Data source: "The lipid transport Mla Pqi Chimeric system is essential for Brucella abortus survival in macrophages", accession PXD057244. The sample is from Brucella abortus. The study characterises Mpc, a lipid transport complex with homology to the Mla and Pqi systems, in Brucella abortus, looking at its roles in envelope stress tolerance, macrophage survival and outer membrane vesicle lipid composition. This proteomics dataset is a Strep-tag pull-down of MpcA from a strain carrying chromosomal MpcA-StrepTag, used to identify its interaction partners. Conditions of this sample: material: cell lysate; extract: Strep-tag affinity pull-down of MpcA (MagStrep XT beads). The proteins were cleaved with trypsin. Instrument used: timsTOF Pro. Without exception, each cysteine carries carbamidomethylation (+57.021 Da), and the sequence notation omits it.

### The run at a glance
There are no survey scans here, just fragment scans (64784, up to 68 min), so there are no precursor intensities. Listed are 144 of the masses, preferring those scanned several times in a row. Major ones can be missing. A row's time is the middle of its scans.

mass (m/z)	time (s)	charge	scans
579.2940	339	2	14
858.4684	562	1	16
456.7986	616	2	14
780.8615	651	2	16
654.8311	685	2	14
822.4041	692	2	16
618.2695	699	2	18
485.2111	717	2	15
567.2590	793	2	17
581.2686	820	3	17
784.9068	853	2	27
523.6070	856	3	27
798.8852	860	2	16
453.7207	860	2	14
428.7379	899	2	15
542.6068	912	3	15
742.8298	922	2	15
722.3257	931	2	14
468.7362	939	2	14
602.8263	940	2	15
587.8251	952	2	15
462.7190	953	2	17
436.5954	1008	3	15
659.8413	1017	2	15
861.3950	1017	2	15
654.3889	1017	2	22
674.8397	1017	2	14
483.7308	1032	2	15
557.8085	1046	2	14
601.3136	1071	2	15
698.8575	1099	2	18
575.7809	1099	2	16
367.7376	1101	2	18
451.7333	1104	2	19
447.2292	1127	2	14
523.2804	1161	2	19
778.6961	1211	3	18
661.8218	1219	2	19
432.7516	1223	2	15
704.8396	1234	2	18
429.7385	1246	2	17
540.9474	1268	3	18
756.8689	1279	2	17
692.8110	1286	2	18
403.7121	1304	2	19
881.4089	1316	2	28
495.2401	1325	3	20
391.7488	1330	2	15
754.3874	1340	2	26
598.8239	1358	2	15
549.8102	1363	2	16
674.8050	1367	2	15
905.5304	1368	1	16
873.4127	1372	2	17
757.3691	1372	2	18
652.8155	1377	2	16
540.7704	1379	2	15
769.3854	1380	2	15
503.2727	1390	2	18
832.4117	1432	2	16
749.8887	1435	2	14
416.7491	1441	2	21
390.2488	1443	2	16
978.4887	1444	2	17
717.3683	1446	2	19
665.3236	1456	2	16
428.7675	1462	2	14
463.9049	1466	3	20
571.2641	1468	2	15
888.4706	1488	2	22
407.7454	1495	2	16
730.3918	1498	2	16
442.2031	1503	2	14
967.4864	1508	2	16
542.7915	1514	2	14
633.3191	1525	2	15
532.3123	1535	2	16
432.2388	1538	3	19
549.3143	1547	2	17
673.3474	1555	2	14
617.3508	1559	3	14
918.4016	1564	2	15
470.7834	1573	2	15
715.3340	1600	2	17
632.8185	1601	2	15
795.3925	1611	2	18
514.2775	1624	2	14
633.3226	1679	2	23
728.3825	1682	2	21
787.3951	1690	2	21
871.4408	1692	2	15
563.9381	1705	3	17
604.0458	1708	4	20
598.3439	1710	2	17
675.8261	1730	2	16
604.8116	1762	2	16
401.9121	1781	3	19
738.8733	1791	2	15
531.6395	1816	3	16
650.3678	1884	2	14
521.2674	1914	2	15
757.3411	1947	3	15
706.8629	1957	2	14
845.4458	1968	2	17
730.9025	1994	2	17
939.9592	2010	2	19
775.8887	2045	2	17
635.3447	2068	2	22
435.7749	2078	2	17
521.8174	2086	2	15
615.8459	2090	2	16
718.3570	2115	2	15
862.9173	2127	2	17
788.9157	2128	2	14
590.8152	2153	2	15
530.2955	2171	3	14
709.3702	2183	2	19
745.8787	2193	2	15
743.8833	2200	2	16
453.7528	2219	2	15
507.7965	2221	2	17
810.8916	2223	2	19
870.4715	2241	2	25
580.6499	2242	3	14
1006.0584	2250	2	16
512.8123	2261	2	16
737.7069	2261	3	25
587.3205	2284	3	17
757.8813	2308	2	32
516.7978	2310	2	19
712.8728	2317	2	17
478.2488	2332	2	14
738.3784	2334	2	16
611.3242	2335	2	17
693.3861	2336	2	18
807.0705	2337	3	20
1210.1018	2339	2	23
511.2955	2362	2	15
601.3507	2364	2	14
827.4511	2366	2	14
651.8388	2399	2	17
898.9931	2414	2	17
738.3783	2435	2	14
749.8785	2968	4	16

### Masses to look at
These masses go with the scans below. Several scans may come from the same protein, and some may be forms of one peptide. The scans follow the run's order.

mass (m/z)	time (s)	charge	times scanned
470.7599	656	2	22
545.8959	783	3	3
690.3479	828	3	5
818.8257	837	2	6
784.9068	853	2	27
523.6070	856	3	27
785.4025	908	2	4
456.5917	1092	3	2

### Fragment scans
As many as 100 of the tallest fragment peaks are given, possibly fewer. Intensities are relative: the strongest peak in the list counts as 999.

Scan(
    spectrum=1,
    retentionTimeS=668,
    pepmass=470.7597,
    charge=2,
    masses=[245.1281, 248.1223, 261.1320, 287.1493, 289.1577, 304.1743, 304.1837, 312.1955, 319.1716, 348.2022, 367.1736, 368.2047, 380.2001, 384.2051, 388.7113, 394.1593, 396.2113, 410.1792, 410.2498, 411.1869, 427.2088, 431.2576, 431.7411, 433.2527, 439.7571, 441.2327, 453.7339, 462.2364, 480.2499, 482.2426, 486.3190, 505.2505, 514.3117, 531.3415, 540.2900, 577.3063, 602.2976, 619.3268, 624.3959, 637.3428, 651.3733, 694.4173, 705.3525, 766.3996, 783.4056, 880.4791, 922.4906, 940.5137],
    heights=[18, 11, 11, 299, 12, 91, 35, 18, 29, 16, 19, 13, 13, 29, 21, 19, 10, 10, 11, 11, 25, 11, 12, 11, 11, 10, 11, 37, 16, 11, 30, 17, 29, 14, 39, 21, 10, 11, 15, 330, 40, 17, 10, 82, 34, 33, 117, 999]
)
Marked peaks: 287.1493: b2-17 | 304.1743: b2 | 319.1716: y5^2+ | 348.2022: PLH internal | 384.2051: b3-17 | 388.7113: y6-17^2+ | 410.1792: y3-17 | 427.2088: y3 | 486.3190: a4 | 514.3117: b4 | 540.2900: y4 | 619.3268: y5-18 | 637.3428: y5 | 651.3733: b5 | 766.3996: b6 | 940.5137: p
Ranking:
1) FRPLHDR - confident

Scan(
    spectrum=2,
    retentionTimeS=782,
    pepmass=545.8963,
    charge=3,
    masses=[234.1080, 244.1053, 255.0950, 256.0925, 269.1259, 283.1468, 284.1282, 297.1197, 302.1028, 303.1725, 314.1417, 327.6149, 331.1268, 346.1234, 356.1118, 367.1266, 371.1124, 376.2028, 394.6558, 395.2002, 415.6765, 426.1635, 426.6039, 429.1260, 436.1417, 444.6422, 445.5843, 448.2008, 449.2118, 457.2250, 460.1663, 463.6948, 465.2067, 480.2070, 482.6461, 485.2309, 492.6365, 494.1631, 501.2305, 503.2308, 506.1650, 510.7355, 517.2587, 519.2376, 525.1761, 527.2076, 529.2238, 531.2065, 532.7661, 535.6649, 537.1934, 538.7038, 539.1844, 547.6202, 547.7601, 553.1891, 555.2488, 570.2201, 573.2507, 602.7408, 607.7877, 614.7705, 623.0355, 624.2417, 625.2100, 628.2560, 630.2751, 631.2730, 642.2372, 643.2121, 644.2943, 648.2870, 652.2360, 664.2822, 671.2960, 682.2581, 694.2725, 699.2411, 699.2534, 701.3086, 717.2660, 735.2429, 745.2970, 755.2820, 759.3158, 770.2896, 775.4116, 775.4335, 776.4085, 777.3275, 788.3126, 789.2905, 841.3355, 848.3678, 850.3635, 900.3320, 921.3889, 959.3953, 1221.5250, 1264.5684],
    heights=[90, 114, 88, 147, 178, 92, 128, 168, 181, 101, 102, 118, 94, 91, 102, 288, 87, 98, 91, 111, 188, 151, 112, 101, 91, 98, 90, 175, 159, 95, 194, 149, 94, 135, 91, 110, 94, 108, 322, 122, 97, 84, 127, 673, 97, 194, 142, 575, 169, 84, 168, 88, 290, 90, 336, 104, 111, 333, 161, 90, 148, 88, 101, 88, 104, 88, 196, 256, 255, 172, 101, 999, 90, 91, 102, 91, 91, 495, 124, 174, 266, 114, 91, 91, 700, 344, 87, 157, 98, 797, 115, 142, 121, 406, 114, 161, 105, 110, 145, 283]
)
Marked peaks: 302.1028: y3-18 | 346.1234: b3 | 415.6765: y8-18^2+ | 448.2008: y4 | 460.1663: b4 | 480.2070: y10-17^2+ | 501.2305: y5-18 | 519.2376: y5 | 531.2065: b5 | 630.2751: y6-18 | 642.2372: b6-18 | 643.2121: b6-17 | 648.2870: y6 | 699.2534: b7-18 | 717.2660: b7 | 759.3158: y7-18 | 770.2896: b8-18 | 777.3275: y7 | 788.3126: b8 | 841.3355: b9-18 | 848.3678: y8 | 959.3953: y10-17
Ranking:
1) SEENAEGAAEEAKDGE - confident

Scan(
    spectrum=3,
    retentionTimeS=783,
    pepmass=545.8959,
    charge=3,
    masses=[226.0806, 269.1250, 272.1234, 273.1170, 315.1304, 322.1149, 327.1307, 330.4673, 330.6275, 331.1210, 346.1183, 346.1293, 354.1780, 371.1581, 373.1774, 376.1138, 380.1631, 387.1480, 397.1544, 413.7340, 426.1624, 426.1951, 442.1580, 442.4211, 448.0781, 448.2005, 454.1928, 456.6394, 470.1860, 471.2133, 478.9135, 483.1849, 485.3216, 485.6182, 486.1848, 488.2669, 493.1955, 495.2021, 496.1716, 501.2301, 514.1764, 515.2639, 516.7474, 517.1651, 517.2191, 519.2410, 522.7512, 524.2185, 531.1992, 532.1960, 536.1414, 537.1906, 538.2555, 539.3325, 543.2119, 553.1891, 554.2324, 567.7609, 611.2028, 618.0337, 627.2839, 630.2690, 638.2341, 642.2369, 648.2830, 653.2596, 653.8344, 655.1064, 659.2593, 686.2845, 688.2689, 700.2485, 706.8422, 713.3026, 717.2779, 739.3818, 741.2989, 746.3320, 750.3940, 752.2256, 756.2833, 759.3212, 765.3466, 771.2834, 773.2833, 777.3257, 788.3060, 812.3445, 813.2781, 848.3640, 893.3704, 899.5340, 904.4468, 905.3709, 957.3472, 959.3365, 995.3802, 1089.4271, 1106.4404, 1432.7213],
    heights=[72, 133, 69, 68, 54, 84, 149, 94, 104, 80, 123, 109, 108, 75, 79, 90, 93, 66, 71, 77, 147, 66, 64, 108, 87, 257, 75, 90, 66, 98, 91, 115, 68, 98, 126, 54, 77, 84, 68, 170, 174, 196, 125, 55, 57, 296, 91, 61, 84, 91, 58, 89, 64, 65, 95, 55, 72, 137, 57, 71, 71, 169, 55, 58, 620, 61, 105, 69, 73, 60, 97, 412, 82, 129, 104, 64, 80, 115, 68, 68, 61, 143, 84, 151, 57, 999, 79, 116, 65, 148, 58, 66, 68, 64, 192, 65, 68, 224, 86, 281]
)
The same precursor as scan 2 and at about the same time. Recurring here: scan 2's b5, b8, y4, y5, y6, y7 and y8.
Marked peaks: 272.1234: AAE internal | 315.1304: ENA internal | 380.1631: y7-18^2+ | 442.1580: b4-18 | 448.2005: y4 | 501.2301: y5-18 | 514.1764: b5-17 | 519.2410: y5 | 531.1992: b5 | 630.2690: y6-18 | 642.2369: b6-18 | 648.2830: y6 | 700.2485: b7-17 | 759.3212: y7-18 | 771.2834: b8-17 | 777.3257: y7 | 788.3060: b8 | 848.3640: y8
Ranking:
1) SEENAEGAAEEAKDGE - confident

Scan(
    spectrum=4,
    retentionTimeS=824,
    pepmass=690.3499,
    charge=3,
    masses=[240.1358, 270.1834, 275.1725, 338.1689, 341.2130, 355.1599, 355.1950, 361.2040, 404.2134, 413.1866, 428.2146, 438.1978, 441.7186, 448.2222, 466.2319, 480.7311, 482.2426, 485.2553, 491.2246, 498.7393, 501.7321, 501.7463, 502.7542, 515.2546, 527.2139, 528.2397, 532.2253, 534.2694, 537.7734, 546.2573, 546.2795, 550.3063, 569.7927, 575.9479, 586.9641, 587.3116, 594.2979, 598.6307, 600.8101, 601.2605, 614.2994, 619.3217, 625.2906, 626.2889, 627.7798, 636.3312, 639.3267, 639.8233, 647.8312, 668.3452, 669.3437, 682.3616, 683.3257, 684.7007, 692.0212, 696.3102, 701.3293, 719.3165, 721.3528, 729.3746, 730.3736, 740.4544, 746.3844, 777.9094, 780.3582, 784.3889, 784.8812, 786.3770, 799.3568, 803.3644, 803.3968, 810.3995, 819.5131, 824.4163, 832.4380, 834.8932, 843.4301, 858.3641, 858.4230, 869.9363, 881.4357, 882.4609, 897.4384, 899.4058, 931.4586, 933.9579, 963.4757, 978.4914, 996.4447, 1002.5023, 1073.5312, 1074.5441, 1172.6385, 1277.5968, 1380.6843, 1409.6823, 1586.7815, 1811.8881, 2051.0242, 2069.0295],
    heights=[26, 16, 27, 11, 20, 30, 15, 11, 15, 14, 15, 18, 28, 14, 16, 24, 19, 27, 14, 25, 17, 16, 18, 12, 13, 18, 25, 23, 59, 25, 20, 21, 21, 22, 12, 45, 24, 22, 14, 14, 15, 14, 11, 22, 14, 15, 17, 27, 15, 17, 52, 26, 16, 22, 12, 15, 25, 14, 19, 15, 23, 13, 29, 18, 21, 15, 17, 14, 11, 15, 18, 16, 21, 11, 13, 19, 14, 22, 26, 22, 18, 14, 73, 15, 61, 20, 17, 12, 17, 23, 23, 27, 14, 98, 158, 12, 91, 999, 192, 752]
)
Marked peaks: 240.1358: b2-18 | 270.1834: VVA internal | 275.1725: y3 | 338.1689: y6^2+ | 355.1599: PQE internal | 355.1950: b3 | 404.2134: y4 | 466.2319: y10^2+ | 501.7463: y11^2+ | 534.2694: b10^2+ | 569.7927: b11^2+ | 594.2979: b5-18 | 636.3312: y14^2+ | 729.3746: y16^2+ | 746.3844: y7 | 780.3582: b7-18 | 784.8812: y17-18^2+ | 786.3770: y8-17 | 803.3968: y8 | 824.4163: b17-18^2+ | 897.4384: b8 | 931.4586: y10 | 978.4914: b9-18 | 1002.5023: y11 | 1073.5312: y12 | 1074.5441: y12 isotope | 1586.7815: y17 | 1811.8881: y19 | 2069.0295: p
Ranking:
1) EKPQEGEVVAAGAGARDEAGK - confident

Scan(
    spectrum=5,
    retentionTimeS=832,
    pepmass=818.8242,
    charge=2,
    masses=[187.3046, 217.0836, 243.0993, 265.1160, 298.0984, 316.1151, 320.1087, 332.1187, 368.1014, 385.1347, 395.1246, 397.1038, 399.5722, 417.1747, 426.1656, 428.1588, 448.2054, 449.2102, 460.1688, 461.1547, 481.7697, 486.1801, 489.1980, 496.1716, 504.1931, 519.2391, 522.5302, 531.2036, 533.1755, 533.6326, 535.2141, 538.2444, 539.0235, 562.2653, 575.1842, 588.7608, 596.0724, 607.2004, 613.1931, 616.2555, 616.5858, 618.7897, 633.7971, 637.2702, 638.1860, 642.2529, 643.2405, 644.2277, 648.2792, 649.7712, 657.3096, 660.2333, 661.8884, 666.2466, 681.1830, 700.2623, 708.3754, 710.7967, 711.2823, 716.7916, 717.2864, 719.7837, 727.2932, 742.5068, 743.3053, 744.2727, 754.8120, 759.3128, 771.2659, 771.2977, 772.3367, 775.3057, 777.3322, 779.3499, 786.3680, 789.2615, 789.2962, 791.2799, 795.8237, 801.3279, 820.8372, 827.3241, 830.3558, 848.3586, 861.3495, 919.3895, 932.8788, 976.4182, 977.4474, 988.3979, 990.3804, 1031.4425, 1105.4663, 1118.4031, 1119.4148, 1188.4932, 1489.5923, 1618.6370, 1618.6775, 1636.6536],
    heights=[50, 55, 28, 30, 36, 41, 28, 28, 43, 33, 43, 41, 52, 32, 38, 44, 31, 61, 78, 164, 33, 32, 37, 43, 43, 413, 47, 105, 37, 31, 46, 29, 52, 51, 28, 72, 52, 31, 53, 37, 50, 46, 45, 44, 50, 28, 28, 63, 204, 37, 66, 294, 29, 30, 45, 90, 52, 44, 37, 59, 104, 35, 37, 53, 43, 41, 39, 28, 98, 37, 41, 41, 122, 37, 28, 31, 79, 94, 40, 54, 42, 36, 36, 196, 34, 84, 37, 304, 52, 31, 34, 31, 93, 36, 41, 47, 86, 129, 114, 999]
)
Relative to scan 2, the neutral mass is about 0.97 Da heavier. Recurring here: scan 2's y4, y5, y6, y7 and y8. Moved by the same mass: scan 2's b8 to 789.2962.
Marked peaks: 217.0836: b2 | 316.1151: EN[Deamidated]A internal | 320.1087: y3 | 448.2054: y4 | 461.1547: b4 | 519.2391: y5 | 588.7608: y12^2+ | 637.2702: y13-18^2+ | 648.2792: y6 | 710.7967: y14^2+ | 716.7916: b14^2+ | 759.3128: y7-18 | 771.2659: b8-18 | 775.3057: y15^2+ | 777.3322: y7 | 789.2962: b8 | 830.3558: y8-18 | 848.3586: y8 | 919.3895: y9 | 976.4182: y10 | 1105.4663: y11 | 1118.4031: b11 | 1119.4148: b11 isotope | 1489.5923: b15 | 1636.6536: p
Ranking:
1) SEEN[Deamidated]AEGAAEEAKDGE - confident

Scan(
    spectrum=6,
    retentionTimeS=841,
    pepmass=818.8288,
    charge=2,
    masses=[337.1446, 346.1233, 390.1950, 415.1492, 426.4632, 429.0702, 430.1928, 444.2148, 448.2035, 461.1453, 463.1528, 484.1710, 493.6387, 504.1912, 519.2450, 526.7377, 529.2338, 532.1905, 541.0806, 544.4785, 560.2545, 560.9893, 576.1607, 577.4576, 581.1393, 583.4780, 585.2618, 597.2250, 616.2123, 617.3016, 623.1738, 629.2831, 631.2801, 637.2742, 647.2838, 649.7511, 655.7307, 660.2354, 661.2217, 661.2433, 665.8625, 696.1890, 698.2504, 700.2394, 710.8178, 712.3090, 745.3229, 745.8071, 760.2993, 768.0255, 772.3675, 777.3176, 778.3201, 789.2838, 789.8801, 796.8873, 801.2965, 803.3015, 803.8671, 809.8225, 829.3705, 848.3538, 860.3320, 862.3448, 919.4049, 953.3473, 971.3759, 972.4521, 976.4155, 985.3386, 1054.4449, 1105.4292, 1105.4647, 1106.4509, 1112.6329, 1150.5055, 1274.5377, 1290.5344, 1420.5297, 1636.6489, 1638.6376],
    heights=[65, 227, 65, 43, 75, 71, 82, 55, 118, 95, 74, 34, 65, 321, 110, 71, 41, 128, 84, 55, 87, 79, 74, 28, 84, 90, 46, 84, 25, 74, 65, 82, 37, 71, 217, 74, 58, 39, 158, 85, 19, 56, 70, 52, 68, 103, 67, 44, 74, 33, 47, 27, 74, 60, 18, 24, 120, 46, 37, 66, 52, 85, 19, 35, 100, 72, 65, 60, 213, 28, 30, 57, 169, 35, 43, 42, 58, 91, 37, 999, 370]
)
Same precursor as scan 5 and at about the same time. Shared peaks include that scan's b8, y4, y5, y7, y8, y9, y10 and y11.
Marked peaks: 346.1233: b3 | 430.1928: y4-18 | 448.2035: y4 | 461.1453: b4 | 504.1912: a5 | 519.2450: y5 | 532.1905: b5 | 637.2742: y13-18^2+ | 661.2217: b6 | 700.2394: b7-18 | 760.2993: y7-17 | 777.3176: y7 | 789.2838: b8 | 809.8225: p-18^2+ | 848.3538: y8 | 860.3320: b9 | 919.4049: y9 | 971.3759: b10-18 | 976.4155: y10 | 1105.4647: y11 | 1636.6489: p
Ranking:
1) SEEN[Deamidated]AEGAAEEAKDGE - confident

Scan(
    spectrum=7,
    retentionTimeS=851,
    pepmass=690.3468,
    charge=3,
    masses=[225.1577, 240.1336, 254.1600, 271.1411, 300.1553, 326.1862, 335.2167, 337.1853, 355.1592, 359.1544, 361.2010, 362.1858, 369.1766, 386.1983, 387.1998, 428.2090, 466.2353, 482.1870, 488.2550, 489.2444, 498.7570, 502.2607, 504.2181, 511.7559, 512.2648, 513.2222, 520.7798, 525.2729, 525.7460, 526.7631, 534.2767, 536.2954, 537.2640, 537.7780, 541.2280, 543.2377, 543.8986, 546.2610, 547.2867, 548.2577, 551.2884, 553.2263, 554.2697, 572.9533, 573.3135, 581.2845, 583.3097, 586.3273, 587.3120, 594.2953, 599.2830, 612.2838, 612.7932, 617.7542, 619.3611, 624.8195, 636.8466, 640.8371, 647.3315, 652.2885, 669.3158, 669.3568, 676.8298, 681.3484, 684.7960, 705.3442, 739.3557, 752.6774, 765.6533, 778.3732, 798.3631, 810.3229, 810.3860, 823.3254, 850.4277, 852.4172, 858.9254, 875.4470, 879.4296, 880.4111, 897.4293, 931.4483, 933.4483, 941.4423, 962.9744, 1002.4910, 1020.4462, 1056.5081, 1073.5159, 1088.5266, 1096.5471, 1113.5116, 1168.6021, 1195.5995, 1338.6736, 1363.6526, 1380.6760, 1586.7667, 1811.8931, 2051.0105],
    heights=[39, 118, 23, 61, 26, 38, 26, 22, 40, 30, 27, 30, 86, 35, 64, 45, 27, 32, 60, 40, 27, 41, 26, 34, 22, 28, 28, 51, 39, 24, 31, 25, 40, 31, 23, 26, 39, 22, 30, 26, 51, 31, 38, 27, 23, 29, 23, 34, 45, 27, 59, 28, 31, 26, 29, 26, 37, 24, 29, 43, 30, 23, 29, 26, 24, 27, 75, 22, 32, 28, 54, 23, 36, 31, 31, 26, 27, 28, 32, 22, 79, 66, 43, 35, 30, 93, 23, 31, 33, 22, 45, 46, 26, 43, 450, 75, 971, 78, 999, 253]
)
Same precursor as scan 4 and at about the same time. Shared peaks include scan 4's b8, b10^2+, y10, y10^2+, y11, y12, y17 and y19.
Marked peaks: 240.1336: b2-18 | 271.1411: AAGA internal | 337.1853: b3-18 | 355.1592: PQE internal | 386.1983: y4-18 | 466.2353: y10^2+ | 498.7570: b9^2+ | 525.2729: b10-18^2+ | 534.2767: b10^2+ | 537.2640: y12^2+ | 594.2953: b5-18 | 624.8195: b13-18^2+ | 647.3315: y20^3+ | 652.2885: b6-17 | 669.3158: b6 | 798.3631: b7 | 879.4296: b8-18 | 880.4111: b8-17 | 897.4293: b8 | 931.4483: y10 | 933.4483: b19^2+ | 1002.4910: y11 | 1056.5081: y12-17 | 1073.5159: y12 | 1195.5995: b12 | 1586.7667: y17 | 1811.8931: y19
Ranking:
1) EKPQEGEVVAAGAGARDEAGK - confident

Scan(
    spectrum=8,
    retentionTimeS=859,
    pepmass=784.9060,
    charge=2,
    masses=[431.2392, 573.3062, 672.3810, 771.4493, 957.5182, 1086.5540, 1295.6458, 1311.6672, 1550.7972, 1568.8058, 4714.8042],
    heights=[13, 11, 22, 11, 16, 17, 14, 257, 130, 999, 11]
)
Relative to scan 7, the neutral mass is about 500.22 Da lighter. Moved by the same mass: scan 7's y12 to 573.3062 (y7 here), y17 to 1086.5540 (y12 here), y19 to 1311.6672 (y14 here).
Marked peaks: 431.2392: y5 | 573.3062: y7 | 672.3810: y8 | 771.4493: y9 | 957.5182: y11 | 1086.5540: y12 | 1311.6672: y14 | 1568.8058: p
Ranking:
1) EKPQEGEVVAAGAGAR - fairly confident

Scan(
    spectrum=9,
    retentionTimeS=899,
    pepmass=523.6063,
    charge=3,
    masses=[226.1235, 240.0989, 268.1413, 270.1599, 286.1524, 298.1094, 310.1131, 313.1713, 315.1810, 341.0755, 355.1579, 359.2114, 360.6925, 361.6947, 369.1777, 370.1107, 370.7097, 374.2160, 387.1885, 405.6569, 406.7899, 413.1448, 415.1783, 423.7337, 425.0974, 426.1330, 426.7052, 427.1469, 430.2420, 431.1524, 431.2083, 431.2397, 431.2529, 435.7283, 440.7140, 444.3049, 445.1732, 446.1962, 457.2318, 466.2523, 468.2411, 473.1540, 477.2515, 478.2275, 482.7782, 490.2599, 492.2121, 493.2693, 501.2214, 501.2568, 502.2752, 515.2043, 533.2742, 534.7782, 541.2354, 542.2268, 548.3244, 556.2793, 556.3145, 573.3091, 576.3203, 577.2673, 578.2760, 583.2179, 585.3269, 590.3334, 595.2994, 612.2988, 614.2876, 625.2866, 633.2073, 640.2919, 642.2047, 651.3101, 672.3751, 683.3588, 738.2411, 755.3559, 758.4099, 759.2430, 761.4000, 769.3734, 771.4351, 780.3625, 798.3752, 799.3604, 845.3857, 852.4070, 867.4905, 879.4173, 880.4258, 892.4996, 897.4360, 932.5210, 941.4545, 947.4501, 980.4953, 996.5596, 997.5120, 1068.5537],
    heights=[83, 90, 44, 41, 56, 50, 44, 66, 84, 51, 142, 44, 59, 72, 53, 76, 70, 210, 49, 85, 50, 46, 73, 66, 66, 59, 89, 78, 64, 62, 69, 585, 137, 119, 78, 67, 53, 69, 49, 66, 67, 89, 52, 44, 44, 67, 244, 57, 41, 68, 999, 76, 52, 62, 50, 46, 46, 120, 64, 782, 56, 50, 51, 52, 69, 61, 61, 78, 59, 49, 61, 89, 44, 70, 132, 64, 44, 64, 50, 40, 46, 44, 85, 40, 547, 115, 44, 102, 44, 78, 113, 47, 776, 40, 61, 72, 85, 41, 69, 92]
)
The same neutral mass as scan 8, at another charge. Recurring here: scan 8's y5, y7, y8 and y9.
Marked peaks: 286.1524: y3-17 | 374.2160: y4 | 431.2397: y5 | 440.7140: b8-17^2+ | 502.2752: y6 | 534.7782: y12-18^2+ | 556.2793: y7-17 | 573.3091: y7 | 612.2988: b5 | 640.2919: PQEGEV internal | 651.3101: b6-18 | 672.3751: y8 | 771.4351: y9 | 780.3625: b7-18 | 798.3752: b7 | 879.4173: b8-18 | 897.4360: b8 | 1068.5537: y12-18
Ranking:
1) EKPQEGEVVAAGAGAR - fairly confident

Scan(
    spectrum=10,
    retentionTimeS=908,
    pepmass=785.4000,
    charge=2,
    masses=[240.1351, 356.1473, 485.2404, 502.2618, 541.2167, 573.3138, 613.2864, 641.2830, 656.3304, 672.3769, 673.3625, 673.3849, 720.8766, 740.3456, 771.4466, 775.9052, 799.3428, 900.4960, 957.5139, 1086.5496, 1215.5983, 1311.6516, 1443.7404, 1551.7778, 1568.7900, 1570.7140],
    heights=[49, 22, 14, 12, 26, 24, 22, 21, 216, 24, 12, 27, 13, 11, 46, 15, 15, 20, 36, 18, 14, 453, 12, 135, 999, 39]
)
Against scan 8, the neutral mass is about 0.99 Da heavier. Shared peaks include scan 8's y7, y8, y9, y11 and y12.
Marked peaks: 240.1351: b2-18 | 485.2404: y6-17 | 573.3138: y7 | 613.2864: b5 | 672.3769: y8 | 720.8766: y15^2+ | 771.4466: y9 | 799.3428: b7 | 900.4960: y10 | 957.5139: y11 | 1086.5496: y12 | 1215.5983: y13
Ranking:
1) EKPQ[Deamidated]EGEVVAAGAGAR - fairly confident

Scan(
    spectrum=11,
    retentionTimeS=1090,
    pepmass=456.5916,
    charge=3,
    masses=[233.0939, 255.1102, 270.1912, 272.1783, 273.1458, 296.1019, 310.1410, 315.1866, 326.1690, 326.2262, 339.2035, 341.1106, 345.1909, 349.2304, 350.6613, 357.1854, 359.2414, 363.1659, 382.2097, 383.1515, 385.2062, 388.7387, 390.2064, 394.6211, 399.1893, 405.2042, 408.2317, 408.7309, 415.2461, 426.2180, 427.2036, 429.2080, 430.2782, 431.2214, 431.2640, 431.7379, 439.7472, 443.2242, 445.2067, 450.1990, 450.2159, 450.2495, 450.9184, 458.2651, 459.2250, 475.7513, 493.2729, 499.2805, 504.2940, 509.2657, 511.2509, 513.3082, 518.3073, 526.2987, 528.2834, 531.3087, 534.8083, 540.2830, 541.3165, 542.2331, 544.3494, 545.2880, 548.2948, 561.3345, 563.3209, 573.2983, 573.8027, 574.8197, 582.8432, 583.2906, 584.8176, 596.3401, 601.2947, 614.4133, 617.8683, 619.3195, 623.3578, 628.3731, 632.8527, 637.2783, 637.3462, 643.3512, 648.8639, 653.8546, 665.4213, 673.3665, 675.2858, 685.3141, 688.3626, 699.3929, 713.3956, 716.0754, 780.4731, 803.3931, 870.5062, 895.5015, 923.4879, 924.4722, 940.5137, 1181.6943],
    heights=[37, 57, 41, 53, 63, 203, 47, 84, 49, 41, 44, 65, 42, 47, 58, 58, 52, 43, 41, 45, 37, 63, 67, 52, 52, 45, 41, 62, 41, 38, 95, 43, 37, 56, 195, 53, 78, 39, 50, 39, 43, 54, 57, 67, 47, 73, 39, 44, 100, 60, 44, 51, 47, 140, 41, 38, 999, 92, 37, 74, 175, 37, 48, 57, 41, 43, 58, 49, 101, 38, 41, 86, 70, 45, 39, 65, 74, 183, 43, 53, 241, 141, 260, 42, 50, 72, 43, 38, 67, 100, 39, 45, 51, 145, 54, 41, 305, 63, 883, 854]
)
Marked peaks: 427.2036: y3 | 450.9184: p-17^3+ | 526.2987: y8-17^2+ | 534.8083: y8^2+ | 637.3462: y5 | 648.8639: y10^2+ | 923.4879: y7-17 | 940.5137: y7 | 1181.6943: y9
Ranking:
1) ADIKFRPLHDR - confident

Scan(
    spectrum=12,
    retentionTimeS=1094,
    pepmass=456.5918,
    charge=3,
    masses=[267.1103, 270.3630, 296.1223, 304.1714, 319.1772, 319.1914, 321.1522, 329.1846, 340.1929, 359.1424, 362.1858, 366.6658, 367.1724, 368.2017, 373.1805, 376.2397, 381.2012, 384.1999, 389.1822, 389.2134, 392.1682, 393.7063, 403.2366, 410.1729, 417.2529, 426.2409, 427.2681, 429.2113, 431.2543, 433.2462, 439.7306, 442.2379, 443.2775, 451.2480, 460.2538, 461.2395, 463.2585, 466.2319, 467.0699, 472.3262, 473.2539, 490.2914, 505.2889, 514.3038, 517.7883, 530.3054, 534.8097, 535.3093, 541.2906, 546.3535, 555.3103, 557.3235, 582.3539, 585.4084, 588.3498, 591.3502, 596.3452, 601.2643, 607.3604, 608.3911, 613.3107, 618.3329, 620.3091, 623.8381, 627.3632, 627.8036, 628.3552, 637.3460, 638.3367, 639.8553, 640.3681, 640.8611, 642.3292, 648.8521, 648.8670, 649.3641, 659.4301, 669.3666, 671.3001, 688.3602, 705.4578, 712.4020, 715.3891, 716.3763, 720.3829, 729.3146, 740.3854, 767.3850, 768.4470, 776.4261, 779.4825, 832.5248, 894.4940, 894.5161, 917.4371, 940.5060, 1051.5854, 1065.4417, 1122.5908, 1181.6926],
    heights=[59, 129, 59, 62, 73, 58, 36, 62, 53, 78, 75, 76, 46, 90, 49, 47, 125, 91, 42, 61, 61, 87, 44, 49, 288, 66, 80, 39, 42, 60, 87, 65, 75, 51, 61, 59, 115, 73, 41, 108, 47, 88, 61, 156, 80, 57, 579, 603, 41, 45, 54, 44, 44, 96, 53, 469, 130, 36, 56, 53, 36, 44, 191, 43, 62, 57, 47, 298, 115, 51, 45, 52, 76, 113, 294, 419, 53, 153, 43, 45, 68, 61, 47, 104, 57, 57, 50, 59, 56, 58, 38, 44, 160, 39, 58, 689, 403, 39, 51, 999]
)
The same precursor as scan 11 and at about the same time. Shared peaks include scan 11's y5, y7, y8^2+, y9 and y10^2+.
Marked peaks: 319.1772: y5^2+ | 410.1729: y3-17 | 534.8097: y8^2+ | 535.3093: y8^2+ isotope | 582.3539: y9-18^2+ | 591.3502: y9^2+ | 620.3091: y5-17 | 637.3460: y5 | 639.8553: y10-18^2+ | 648.8670: y10^2+ | 649.3641: y10^2+ isotope | 776.4261: y6-17 | 940.5060: y7 | 1051.5854: y8-17 | 1181.6926: y9
Ranking:
1) ADIKFRPLHDR - confident

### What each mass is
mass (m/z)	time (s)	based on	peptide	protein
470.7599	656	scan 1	FRPLHDR	groES
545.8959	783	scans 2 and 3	SEENAEGAAEEAKDGE	rplY
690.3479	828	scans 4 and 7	EKPQEGEVVAAGAGARDEAGK	groES
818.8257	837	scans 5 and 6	SEEN[Deamidated]AEGAAEEAKDGE	rplY
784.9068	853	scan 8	EKPQEGEVVAAGAGAR	groES
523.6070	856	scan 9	EKPQEGEVVAAGAGAR	groES
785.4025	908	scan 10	EKPQ[Deamidated]EGEVVAAGAGAR	groES
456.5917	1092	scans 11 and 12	ADIKFRPLHDR	groES

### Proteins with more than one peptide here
- Scans 1, 4, 7, 8, 9, 10, 11 and 12: 4 peptides of Co-chaperonin GroES (groES, P0CB34). These scans cover residues 2-12 and 36-56 of its 98 residues.